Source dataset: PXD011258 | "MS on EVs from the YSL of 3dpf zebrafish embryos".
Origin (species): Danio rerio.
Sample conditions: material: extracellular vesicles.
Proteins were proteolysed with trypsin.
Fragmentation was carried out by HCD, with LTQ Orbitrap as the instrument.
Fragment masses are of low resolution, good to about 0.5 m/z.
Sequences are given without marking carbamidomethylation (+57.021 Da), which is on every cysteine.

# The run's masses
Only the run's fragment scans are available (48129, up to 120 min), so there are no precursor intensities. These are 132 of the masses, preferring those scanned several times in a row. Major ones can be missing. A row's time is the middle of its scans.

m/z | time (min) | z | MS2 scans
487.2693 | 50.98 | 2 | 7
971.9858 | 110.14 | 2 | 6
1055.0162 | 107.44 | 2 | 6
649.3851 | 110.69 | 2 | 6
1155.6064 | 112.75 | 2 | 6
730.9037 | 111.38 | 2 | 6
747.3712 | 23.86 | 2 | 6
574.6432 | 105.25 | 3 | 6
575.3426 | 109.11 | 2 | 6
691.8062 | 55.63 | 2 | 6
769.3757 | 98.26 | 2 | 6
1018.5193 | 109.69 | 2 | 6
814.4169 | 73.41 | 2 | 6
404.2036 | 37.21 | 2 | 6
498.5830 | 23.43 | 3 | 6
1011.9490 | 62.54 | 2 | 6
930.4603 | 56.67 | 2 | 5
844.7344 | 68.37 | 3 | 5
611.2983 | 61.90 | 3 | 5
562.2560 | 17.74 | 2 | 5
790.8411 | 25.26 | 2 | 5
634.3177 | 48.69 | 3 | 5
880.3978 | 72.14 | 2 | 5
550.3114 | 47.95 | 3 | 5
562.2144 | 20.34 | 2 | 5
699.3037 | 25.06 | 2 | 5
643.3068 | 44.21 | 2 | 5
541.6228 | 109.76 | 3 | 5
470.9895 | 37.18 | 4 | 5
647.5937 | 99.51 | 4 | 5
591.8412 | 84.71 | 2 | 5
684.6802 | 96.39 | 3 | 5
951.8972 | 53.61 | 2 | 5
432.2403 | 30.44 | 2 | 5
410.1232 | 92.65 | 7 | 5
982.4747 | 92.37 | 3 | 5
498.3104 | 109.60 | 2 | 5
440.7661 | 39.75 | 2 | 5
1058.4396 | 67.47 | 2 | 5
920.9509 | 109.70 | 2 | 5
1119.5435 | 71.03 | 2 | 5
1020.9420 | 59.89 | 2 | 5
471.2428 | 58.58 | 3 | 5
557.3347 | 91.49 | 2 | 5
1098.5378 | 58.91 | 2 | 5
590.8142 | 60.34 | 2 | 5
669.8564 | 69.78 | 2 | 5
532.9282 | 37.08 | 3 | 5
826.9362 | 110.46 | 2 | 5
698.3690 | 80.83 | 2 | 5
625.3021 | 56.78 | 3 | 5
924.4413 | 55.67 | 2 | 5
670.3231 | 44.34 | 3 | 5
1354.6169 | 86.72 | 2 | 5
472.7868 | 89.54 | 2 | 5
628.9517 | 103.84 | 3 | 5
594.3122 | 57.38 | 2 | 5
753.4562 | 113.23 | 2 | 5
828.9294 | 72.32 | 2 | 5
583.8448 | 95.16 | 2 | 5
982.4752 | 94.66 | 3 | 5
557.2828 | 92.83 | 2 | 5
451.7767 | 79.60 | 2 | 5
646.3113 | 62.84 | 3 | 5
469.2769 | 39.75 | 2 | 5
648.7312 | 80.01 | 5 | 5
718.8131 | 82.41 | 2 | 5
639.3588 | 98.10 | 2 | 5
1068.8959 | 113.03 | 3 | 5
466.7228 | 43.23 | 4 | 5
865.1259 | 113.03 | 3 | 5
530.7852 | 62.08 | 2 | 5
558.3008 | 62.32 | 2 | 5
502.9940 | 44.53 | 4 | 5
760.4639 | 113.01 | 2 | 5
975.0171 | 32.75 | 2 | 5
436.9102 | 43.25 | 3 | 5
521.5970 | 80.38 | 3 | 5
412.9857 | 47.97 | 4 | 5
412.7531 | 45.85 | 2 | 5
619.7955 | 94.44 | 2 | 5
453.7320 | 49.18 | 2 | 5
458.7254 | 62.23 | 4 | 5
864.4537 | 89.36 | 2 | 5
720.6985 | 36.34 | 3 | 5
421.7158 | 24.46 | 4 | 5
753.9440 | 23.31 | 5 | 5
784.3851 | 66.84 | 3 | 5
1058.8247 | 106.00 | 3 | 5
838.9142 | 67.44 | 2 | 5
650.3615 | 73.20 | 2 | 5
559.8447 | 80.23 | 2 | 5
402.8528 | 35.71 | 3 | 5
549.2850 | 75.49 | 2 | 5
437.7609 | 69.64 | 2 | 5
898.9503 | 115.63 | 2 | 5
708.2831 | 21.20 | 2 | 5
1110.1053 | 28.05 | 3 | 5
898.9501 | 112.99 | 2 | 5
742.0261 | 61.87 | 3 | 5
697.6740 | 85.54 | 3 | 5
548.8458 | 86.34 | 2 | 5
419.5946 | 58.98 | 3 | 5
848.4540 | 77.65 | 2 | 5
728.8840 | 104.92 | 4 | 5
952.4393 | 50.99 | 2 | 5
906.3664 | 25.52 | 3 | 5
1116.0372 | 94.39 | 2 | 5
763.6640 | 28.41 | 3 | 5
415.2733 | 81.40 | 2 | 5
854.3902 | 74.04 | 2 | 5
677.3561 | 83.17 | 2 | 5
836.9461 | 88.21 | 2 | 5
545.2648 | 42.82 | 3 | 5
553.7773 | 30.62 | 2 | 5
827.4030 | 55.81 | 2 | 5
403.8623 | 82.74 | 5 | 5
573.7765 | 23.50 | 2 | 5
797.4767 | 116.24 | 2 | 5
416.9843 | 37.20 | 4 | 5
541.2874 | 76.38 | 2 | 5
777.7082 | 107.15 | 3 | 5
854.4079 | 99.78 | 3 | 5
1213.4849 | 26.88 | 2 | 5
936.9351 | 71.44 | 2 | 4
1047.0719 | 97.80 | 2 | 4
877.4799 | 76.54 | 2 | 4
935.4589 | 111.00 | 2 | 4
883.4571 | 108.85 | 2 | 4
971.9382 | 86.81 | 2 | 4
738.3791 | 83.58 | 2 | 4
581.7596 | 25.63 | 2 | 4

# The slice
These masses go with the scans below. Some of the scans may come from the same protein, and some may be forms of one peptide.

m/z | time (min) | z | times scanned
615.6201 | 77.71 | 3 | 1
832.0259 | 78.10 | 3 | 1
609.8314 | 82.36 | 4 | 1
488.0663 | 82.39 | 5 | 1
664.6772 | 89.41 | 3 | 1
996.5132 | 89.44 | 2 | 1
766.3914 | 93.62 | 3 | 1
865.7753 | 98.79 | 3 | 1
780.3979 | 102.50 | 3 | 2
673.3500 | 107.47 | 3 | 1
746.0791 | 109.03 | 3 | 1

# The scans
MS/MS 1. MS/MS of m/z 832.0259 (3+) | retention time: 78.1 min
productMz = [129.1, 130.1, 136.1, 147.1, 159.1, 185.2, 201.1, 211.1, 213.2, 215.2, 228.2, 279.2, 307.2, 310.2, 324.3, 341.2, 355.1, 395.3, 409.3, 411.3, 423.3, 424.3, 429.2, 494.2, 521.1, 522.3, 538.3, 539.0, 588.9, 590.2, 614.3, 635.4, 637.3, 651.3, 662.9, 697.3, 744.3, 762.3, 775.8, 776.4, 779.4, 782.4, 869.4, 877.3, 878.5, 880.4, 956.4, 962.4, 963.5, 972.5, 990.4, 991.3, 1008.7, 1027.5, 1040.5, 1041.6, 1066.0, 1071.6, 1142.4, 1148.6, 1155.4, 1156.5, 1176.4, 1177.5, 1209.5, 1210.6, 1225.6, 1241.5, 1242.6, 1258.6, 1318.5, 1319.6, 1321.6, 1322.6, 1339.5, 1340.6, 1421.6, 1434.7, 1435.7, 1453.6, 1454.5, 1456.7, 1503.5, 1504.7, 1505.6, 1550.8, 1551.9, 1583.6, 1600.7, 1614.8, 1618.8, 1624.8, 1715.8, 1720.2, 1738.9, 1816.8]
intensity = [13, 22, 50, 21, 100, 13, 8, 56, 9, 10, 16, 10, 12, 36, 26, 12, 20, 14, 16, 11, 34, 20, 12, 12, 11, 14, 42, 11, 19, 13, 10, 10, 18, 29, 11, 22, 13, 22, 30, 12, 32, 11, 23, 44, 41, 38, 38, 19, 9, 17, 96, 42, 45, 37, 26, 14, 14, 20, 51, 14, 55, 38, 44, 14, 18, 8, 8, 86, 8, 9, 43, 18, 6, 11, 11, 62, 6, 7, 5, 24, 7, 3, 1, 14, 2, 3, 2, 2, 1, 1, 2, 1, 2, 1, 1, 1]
Fragment assignments:
147.1	y1 +K
310.2	y2 +Y
538.3	y5 +NGG
651.3	y6 +I
779.4	y7 +Q
880.4	y8 +T
1040.5	y9 +C
1155.4	y10 +D
1318.5	y11 +Y
1504.7	y12 +W
411.3	b4
877.3	b8
990.4	b9 +L
1176.4	b10 +W
588.9	b10^2
1339.5	b11 +Y
1454.5	b12 +D
129.1	y1-H2O
130.1	y1-NH3
494.2	b5-H2O
972.5	b9-H2O
1321.6	b11-H2O
211.1	a2
962.4	a9
762.3	b7 or y7-NH3
136.1	immonium Y
159.1	immonium W
991.3	b9 isotope
1041.6	y9 isotope
1156.5	y10 isotope
1177.5	b10 isotope
1319.6	y11 isotope
1505.6	y12 isotope
Proposed peptide: THGDTSYDLWYDCTQINGGYK (99%)
From: Peripheral myelin protein 22a isoform X1 (pmp22a, A0A8M2BBU0)

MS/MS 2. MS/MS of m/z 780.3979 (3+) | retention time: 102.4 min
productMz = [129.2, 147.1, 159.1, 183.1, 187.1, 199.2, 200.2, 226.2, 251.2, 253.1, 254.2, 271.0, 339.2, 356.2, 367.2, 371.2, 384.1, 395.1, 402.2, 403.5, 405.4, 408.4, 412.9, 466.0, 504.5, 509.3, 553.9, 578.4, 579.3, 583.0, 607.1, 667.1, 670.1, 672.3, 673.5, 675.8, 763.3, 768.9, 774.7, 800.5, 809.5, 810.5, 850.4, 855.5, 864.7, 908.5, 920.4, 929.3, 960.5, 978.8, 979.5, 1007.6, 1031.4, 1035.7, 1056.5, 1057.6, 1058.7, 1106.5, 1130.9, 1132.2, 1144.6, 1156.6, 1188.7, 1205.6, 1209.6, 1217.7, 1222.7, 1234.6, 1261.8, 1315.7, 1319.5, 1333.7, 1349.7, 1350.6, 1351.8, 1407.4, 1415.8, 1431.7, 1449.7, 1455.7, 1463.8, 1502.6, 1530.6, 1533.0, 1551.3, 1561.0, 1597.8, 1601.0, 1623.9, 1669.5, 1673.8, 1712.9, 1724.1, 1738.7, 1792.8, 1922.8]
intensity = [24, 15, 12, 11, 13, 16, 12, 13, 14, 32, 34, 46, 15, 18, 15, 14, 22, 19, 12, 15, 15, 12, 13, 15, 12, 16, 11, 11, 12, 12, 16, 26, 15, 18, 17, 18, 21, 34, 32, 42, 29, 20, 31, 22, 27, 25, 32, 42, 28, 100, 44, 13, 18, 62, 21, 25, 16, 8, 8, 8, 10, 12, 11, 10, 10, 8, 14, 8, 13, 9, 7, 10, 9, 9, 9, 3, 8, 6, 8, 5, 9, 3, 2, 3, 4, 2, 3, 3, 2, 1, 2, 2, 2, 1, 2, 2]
Fragment assignments:
147.1	y1 +K
408.4	y3 +FN
509.3	y4 +T
672.3	y5 +Y
809.5	y6 +H
405.4	y6^2
908.5	y7 +V
1007.6	y8 +V
504.5	y8^2
1106.5	y9 +V
553.9	y9^2
1349.7	y11 +QD
675.8	y11^2
800.5	y13^2 +HI
864.7	y14^2 +Q
929.3	y15^2 +E
978.8	y16^2 +V
271.0	b2 +[Acetyl]-NN
384.1	b3 +L
667.1	b11^2
1431.7	b12 +V
1530.6	b13 +V
855.5	y14-H2O^2
253.1	b2-H2O
254.2	b2-NH3
367.2	b3-NH3
356.2	a3
129.2	a1 or y1-H2O
774.7	prec-H2O^3
1350.6	y11 isotope
Proposed peptide: [Acetyl]-NNLVEQHIQDVVVHYTFNK (50%)
From: Dolichyl-diphosphooligosaccharide--protein glycosyltransferase subunit 1 (rpn1, Q8AYB9), if the peptide is right

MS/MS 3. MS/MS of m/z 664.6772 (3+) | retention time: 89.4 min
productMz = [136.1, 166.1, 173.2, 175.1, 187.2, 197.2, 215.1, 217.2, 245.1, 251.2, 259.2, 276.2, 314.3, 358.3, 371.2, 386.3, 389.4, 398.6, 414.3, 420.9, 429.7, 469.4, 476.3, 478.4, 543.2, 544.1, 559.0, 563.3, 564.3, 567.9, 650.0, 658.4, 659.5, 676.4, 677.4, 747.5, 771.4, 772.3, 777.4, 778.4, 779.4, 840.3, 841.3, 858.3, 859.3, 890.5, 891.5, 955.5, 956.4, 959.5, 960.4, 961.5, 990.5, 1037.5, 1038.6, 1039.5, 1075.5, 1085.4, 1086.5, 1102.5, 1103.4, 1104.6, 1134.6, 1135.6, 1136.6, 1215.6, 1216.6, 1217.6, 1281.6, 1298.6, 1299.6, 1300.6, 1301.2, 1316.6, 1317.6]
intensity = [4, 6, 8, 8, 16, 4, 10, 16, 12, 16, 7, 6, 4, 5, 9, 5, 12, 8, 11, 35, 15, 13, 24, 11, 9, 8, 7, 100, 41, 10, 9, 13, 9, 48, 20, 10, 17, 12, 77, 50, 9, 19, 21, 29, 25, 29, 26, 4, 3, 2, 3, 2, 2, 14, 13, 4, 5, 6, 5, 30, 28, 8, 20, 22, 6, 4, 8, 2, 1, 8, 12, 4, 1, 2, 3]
Fragment assignments:
175.1	y1 +R
276.2	y2 +T
476.3	y4 +SI
563.3	y5 +S
676.4	y6 +I
777.4	y7 +T
890.5	y8 +L
1037.5	y9 +F
1134.6	y10 +P
567.9	y10^2
251.2	b2 +IH
414.3	b3 +Y
543.2	b4 +E
771.4	b6 +NN
858.3	b7 +S
429.7	b7^2
955.5	b8 +P
478.4	b8^2
1102.5	b9 +F
1215.6	b10 +L
1316.6	b11 +T
259.2	y2-NH3
371.2	y3-H2O
559.0	y10-H2O^2
840.3	b7-H2O
841.3	b7-NH3
469.4	b8-H2O^2
1085.4	b9-NH3
1298.6	b11-H2O
1299.6	b11-NH3
650.0	b11-H2O^2
389.4	y3 or y7^2
136.1	immonium Y
564.3	y5 isotope
677.4	y6 isotope
778.4	y7 isotope
956.4	b8 isotope
1300.6	b11-NH3 isotope
Proposed peptide: IHYENNSPFLTISSITR (99%)
From: Dolichyl-diphosphooligosaccharide--protein glycosyltransferase subunit 1 (rpn1, Q8AYB9)

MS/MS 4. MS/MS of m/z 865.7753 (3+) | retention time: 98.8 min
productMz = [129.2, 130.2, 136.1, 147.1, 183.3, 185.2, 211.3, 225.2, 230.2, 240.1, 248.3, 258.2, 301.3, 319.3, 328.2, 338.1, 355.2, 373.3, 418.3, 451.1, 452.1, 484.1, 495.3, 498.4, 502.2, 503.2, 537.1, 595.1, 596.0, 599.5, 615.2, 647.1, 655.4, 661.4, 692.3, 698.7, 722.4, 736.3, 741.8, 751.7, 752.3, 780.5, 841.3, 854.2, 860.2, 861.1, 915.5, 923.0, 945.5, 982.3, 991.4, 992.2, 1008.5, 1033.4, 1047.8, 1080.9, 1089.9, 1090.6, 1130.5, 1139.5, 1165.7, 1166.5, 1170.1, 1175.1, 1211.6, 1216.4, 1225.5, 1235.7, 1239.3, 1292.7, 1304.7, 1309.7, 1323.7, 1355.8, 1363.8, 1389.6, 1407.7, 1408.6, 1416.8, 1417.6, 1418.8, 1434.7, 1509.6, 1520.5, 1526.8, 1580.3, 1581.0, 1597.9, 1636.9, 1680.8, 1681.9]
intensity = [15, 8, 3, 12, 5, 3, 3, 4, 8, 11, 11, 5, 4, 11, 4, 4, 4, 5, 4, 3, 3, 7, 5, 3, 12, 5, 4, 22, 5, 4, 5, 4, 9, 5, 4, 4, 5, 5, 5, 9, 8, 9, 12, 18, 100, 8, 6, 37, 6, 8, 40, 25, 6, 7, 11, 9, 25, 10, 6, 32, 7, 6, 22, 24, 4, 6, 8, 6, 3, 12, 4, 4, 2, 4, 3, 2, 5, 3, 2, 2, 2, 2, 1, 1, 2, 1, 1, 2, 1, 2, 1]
Fragment assignments:
147.1	y1 +K
248.3	y2 +T
319.3	y3 +A
418.3	y4 +V
595.1	y11^2
1416.8	y13 +LD
841.3	y15^2 +TY
923.0	y16^2 +Y
991.4	y17^2 +H
1047.8	y18^2 +L
780.5	y20^3 +DE
258.2	b2 +[Acetyl]-SQ
373.3	b3 +D
502.2	b4 +E
752.3	b6 +LH
915.5	b7 +Y
1292.7	b10 +TYL
1407.7	b11 +D
1089.9	b18^2
1139.5	b19^2 +V
129.2	y1-H2O
301.3	y3-H2O
240.1	b2-H2O
355.2	b3-H2O
1165.7	b20-H2O^2
1080.9	b18-H2O^2 or b18-NH3^2
860.2	prec-H2O^3
136.1	immonium Y
503.2	b4 isotope
1408.6	b11 isotope
Proposed peptide: [Acetyl]-SQDELHYTYLDTFGRPVLVATK (85%)
From: Dolichyl-diphosphooligosaccharide--protein glycosyltransferase subunit 1 (rpn1, Q8AYB9)

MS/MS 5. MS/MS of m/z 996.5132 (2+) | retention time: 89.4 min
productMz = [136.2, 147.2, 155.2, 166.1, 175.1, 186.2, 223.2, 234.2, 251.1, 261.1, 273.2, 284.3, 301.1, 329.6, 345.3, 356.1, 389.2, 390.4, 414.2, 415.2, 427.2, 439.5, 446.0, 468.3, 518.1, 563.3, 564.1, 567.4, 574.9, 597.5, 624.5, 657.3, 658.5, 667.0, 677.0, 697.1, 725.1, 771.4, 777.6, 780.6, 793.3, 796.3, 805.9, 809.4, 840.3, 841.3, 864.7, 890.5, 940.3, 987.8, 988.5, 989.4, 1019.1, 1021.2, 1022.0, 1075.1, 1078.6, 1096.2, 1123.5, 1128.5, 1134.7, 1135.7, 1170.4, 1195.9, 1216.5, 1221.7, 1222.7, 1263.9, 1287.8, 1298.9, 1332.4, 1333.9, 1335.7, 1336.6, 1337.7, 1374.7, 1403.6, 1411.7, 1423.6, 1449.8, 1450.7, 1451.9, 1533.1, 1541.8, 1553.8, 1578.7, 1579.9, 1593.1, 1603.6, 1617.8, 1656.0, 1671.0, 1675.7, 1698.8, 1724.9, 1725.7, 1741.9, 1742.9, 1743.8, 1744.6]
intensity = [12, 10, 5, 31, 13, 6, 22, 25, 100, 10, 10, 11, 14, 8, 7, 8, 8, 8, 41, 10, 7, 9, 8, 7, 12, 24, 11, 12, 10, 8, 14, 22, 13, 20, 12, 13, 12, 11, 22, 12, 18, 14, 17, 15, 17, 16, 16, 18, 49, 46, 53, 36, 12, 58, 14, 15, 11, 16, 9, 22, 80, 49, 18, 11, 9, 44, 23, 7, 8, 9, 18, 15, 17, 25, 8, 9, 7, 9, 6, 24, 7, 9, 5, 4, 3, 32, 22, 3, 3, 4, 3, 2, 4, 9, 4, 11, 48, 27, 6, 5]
Same neutral mass as scan 3, in a different charge state and at about the same time. Recurring here: that scan's b2, b3, b6, y1, y5, y7, y8 and y10.
Fragment assignments:
175.1	y1 +R
389.2	y3 +IT
563.3	y5 +SS
777.6	y7 +TI
890.5	y8 +L
446.0	y8^2
1134.7	y10 +PF
1221.7	y11 +S
1335.7	y12 +N
1449.8	y13 +N
1578.7	y14 +E
1741.9	y15 +Y
940.3	y16^2 +H
251.1	b2 +IH
414.2	b3 +Y
657.3	b5 +EN
771.4	b6 +N
1724.9	y15-NH3
840.3	b7-H2O
1411.7	b12-H2O
1698.8	b15-H2O
223.2	a2
987.8	prec-H2O^2
136.2	immonium Y
415.2	b3 isotope
564.1	y5 isotope
1135.7	y10 isotope
1222.7	y11 isotope
1450.7	y13 isotope
1579.9	y14 isotope
1742.9	y15 isotope
Proposed peptide: IHYENNSPFLTISSITR (99%)
From: Dolichyl-diphosphooligosaccharide--protein glycosyltransferase subunit 1 (rpn1, Q8AYB9)

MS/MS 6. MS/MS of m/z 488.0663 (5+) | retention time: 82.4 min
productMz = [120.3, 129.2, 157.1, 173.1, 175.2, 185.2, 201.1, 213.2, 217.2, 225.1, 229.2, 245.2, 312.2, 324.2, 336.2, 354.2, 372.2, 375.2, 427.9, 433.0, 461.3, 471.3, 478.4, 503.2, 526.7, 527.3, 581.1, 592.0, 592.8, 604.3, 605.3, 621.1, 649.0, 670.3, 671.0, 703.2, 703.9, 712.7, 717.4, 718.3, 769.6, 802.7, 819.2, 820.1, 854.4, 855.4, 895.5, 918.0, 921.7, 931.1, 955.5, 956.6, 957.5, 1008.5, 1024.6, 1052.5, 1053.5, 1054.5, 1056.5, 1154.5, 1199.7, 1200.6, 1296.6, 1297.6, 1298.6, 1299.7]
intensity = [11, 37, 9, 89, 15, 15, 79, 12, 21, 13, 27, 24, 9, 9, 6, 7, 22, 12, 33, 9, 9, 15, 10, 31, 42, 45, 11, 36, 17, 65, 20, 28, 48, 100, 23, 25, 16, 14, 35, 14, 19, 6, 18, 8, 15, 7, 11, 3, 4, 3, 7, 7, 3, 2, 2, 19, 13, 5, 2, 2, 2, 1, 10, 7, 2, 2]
Fragment assignments:
175.2	y1 +R
375.2	y3 +AE
503.2	y4 +Q
604.3	y5 +T
717.4	y6 +I
854.4	y7 +H
427.9	y7^2
955.5	y8 +T
478.4	y8^2
1052.5	y9 +P
526.7	y9^2
1199.7	y10 +F
1296.6	y11 +P
649.0	y11^2
433.0	y11^3
712.7	y12^2 +K
769.6	y13^2 +L
819.2	y14^2 +V
592.0	y15^3 +H
931.1	y16^2 +S
621.1	y16^3
670.3	y17^3 +F
703.2	y18^3 +V
229.2	b2 +VE
157.1	y1-H2O
703.9	y12-H2O^2
312.2	b3-H2O
201.1	a2
605.3	y5 isotope
718.3	y6 isotope
855.4	y7 isotope
1053.5	y9 isotope
1200.6	y10 isotope
1297.6	y11 isotope
Proposed peptide: VETVFSHVLKPFPTHITQAER (99%)
From: Dolichyl-diphosphooligosaccharide--protein glycosyltransferase subunit 1 (rpn1, Q8AYB9)

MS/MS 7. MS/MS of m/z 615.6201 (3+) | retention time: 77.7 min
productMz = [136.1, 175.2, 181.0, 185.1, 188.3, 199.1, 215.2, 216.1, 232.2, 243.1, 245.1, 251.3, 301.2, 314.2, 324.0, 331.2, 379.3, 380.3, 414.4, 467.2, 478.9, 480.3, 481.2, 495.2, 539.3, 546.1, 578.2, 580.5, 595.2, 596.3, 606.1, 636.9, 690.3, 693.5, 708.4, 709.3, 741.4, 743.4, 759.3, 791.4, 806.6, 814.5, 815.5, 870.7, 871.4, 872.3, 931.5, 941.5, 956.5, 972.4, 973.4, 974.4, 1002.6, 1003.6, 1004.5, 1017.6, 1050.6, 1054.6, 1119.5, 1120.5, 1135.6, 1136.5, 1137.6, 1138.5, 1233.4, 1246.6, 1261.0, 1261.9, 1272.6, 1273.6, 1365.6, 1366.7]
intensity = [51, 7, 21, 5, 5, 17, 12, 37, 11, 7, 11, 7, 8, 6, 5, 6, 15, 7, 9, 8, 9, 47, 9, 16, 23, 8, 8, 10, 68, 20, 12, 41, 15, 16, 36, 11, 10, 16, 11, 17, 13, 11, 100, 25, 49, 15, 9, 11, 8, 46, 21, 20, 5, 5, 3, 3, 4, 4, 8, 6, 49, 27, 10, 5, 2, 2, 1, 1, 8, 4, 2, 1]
Fragment assignments:
175.2	y1 +R
232.2	y2 +G
379.3	y3 +F
480.3	y4 +T
595.2	y5 +D
708.4	y6 +L
871.4	y7 +Y
972.4	y8 +T
1135.6	y9 +Y
1272.6	y10 +H
636.9	y10^2
693.5	y11^2 +L
815.5	y13^2 +DE
216.1	b2 +SQ
331.2	b3 +D
1365.6	b11
578.2	y5-NH3
690.3	y6-H2O
806.6	y13-H2O^2
199.1	b2-NH3
314.2	b3-NH3
956.5	b8-H2O
478.9	b8-H2O^2
1119.5	b9-H2O
136.1	immonium Y
481.2	y4 isotope
596.3	y5 isotope
709.3	y6 isotope
872.3	y7 isotope
973.4	y8 isotope
1120.5	b9-H2O isotope
1136.5	y9 isotope
1273.6	y10 isotope
1366.7	b11 isotope
Proposed peptide: SQDELHYTYLDTFGR (99%)
From: Dolichyl-diphosphooligosaccharide--protein glycosyltransferase subunit 1 (rpn1, Q8AYB9)

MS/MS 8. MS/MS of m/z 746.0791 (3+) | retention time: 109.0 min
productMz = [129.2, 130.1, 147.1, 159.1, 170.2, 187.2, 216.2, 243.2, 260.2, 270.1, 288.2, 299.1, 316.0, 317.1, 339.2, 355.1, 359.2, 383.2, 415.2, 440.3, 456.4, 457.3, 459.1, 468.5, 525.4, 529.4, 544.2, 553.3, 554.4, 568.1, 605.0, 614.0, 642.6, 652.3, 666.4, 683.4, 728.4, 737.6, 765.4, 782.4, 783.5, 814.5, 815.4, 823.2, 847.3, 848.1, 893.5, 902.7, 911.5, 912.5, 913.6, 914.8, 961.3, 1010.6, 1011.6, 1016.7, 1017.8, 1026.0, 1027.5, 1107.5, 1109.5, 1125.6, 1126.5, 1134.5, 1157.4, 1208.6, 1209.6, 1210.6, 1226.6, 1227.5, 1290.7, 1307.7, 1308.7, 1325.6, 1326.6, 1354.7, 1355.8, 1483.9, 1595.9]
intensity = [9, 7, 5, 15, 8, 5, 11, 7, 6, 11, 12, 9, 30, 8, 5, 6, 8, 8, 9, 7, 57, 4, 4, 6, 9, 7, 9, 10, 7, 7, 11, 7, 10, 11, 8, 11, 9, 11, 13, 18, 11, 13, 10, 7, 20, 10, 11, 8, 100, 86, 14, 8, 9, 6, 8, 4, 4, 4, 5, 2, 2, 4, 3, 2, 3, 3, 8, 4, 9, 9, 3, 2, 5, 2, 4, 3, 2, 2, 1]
Fragment assignments:
147.1	y1 +K
260.2	y2 +L
359.2	y3 +V
529.4	y5 +GL
642.6	y6 +L
814.5	y8 +GD
911.5	y9 +P
456.4	y9^2
1010.6	y10 +V
1354.7	y13 +ENT
1595.9	y15 +LK
847.3	y16^2 +P
961.3	y18^2 +VE
316.0	b2 +WE
415.2	b3 +V
544.2	b4 +E
1011.6	b8
1125.6	b9 +N
1226.6	b10 +T
1325.6	b11 +V
129.2	y1-H2O
243.2	y2-NH3
893.5	y9-H2O
902.7	y17-H2O^2
1016.7	y19-H2O^2
1107.5	b9-H2O
1209.6	b10-NH3
1307.7	b11-H2O
1308.7	b11-NH3
288.2	a2
605.0	b10-H2O^2 or y12-NH3^2
159.1	immonium W
1126.5	b9 isotope
1210.6	b10-NH3 isotope
1355.8	y13 isotope
Proposed peptide: WEVEPLKENTVPGDLGLVLK (99%)
From: Calmegin (clgn, Q08BY9)

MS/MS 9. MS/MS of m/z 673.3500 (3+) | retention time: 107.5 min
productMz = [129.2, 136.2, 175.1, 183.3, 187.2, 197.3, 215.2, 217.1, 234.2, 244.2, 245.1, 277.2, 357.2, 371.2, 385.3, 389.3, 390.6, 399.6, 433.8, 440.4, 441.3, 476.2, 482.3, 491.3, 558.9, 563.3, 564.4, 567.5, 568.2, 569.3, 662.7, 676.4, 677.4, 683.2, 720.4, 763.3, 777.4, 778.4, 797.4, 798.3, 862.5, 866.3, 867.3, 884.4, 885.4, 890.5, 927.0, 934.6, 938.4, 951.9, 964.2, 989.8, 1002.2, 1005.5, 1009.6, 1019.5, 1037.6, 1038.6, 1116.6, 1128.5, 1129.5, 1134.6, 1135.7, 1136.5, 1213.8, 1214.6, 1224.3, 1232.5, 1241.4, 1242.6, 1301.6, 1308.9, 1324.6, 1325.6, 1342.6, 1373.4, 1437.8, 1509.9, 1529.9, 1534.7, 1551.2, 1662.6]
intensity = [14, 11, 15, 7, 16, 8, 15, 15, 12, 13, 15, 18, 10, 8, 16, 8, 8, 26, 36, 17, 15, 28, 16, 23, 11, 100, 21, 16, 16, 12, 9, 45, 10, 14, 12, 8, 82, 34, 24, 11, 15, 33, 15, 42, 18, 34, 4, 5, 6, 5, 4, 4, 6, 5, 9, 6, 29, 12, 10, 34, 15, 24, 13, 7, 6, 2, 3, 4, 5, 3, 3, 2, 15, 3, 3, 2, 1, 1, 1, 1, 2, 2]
Against scan 5, this peptide measures about 26.02 Da heavier. Recurring here: that scan's y1, y5, y7, y8 and y10. Moved by the same mass: scan 5's b2 to 277.2, b3 to 440.4, b5 to 683.2, b6 to 797.4.
Fragment assignments:
175.1	y1 +R
476.2	y4 +SIT
563.3	y5 +S
676.4	y6 +I
777.4	y7 +T
890.5	y8 +L
1037.6	y9 +F
1134.6	y10 +P
568.2	y10^2
277.2	b2 +[Delta:H(2)C(2)]-IH
440.4	b3 +Y
683.2	b5 +EN
797.4	b6 +N
884.4	b7 +S
491.3	b8^2 +P
1128.5	b9 +F
1342.6	b11 +LT
371.2	y3-H2O
1019.5	y9-H2O
1116.6	y10-H2O
558.9	y10-H2O^2
862.5	y15-H2O^2
866.3	b7-H2O
433.8	b7-H2O^2
482.3	b8-H2O^2
1324.6	b11-H2O
662.7	b11-H2O^2
136.2	immonium Y
564.4	y5 isotope
677.4	y6 isotope
778.4	y7 isotope
798.3	b6 isotope
867.3	b7-H2O isotope
885.4	b7 isotope
1038.6	y9 isotope
1129.5	b9 isotope
1135.7	y10 isotope
Proposed peptide: [Delta:H(2)C(2)]-IHYENNSPFLTISSITR (75%)
From: Dolichyl-diphosphooligosaccharide--protein glycosyltransferase subunit 1 (rpn1, Q8AYB9), if the peptide is right

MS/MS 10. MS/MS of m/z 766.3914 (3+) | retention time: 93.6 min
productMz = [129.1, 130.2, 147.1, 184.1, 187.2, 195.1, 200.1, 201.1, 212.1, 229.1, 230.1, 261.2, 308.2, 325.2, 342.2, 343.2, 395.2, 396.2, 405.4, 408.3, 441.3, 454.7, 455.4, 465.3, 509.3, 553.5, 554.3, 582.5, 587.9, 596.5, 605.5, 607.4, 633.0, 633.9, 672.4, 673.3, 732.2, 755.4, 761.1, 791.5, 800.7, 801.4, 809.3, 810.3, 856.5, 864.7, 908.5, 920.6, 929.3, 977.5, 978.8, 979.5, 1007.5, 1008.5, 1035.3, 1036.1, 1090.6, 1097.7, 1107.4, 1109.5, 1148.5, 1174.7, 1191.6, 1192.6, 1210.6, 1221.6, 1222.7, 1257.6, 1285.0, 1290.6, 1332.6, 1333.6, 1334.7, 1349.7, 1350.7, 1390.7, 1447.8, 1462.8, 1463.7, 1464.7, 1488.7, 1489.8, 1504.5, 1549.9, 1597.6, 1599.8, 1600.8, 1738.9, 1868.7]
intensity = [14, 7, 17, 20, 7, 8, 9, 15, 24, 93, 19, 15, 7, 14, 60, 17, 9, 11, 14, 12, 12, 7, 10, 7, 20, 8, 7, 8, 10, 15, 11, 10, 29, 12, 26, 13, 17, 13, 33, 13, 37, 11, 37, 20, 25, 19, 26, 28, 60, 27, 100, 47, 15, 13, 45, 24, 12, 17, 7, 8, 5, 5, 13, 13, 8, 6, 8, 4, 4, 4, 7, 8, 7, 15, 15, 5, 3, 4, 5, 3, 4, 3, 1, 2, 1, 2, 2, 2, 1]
Fragment assignments:
147.1	y1 +K
261.2	y2 +N
408.3	y3 +F
509.3	y4 +T
672.4	y5 +Y
809.3	y6 +H
405.4	y6^2
908.5	y7 +V
454.7	y7^2
1007.5	y8 +V
1221.6	y10 +DV
1349.7	y11 +Q
1462.8	y12 +I
732.2	y12^2
1599.8	y13 +H
800.7	y13^2
864.7	y14^2 +Q
929.3	y15^2 +E
978.8	y16^2 +V
1035.3	y17^2 +L
229.1	b2 +NN
342.2	b3 +L
441.3	b4 +V
1191.6	b10
596.5	b10^2
1290.6	b11 +V
1488.7	b13 +VV
129.1	y1-H2O
1332.6	y11-NH3
212.1	b2-NH3
325.2	b3-NH3
201.1	a2
791.5	y13-H2O^2 or y6-H2O
673.3	y5 isotope
810.3	y6 isotope
1350.7	y11 isotope
1463.7	y12 isotope
1489.8	b13 isotope
1600.8	y13 isotope
Proposed peptide: NNLVEQHIQDVVVHYTFNK (99%)
From: Dolichyl-diphosphooligosaccharide--protein glycosyltransferase subunit 1 (rpn1, Q8AYB9)

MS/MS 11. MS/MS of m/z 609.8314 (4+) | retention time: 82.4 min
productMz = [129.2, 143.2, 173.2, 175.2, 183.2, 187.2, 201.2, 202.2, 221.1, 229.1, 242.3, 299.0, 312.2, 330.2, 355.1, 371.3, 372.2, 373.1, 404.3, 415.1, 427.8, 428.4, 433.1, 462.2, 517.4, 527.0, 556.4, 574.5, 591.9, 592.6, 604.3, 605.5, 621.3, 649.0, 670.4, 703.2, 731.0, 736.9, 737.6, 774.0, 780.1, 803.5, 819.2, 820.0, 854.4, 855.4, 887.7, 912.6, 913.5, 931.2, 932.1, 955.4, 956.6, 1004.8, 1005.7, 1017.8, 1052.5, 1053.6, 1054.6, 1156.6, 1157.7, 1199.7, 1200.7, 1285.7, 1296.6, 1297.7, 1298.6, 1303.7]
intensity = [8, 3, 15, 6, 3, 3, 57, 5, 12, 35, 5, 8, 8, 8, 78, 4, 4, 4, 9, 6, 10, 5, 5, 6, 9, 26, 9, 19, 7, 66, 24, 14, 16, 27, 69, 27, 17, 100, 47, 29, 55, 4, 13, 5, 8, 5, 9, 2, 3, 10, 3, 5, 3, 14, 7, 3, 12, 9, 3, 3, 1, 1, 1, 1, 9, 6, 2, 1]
The same neutral mass as scan 6, at another charge and at about the same time. Shared peaks include scan 6's y11, y11^2, y11^3, y14^2, y16^2, y16^3, y17^3 and y18^3.
Fragment assignments:
175.2	y1 +R
604.3	y5
854.4	y7 +HI
427.8	y7^2
955.4	y8 +T
1052.5	y9 +P
527.0	y9^2
1199.7	y10 +F
1296.6	y11 +P
649.0	y11^2
433.1	y11^3
819.2	y14^2 +VLK
887.7	y15^2 +H
931.2	y16^2 +S
621.3	y16^3
1004.8	y17^2 +F
670.4	y17^3
703.2	y18^3 +V
736.9	y19^3 +T
780.1	y20^3 +E
229.1	b2 +VE
330.2	b3 +T
731.0	y19-H2O^3
312.2	b3-H2O
201.2	a2
956.6	y8 isotope
1053.6	y9 isotope
1297.7	y11 isotope
Proposed peptide: VETVFSHVLKPFPTHITQAER (99%)
From: Dolichyl-diphosphooligosaccharide--protein glycosyltransferase subunit 1 (rpn1, Q8AYB9)

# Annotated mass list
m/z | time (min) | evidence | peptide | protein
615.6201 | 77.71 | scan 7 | SQDELHYTYLDTFGR | rpn1
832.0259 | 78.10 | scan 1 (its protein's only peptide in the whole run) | THGDTSYDLWYDCTQINGGYK | pmp22a (rests on one peptide)
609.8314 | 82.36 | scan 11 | VETVFSHVLKPFPTHITQAER | rpn1
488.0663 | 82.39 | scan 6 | VETVFSHVLKPFPTHITQAER | rpn1
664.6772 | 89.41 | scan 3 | IHYENNSPFLTISSITR | rpn1
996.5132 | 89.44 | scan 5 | IHYENNSPFLTISSITR | rpn1
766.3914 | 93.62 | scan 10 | NNLVEQHIQDVVVHYTFNK | rpn1
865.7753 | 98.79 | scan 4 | [Acetyl]-SQDELHYTYLDTFGRPVLVATK | rpn1
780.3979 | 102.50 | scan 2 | [Acetyl]-NNLVEQHIQDVVVHYTFNK (only a guess) | rpn1, if the peptide is right
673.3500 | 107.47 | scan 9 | [Delta:H(2)C(2)]-IHYENNSPFLTISSITR (uncertain) | rpn1, if the peptide is right
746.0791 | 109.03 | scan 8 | WEVEPLKENTVPGDLGLVLK | clgn

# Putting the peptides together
- Scans 3, 4, 5, 6, 7, 10 and 11: 5 peptides of Dolichyl-diphosphooligosaccharide--protein glycosyltransferase subunit 1 (rpn1, Q8AYB9). These scans cover residues 122-142, 207-223 and 383-423 of its 598 residues. Scans 2 and 9 may belong here too.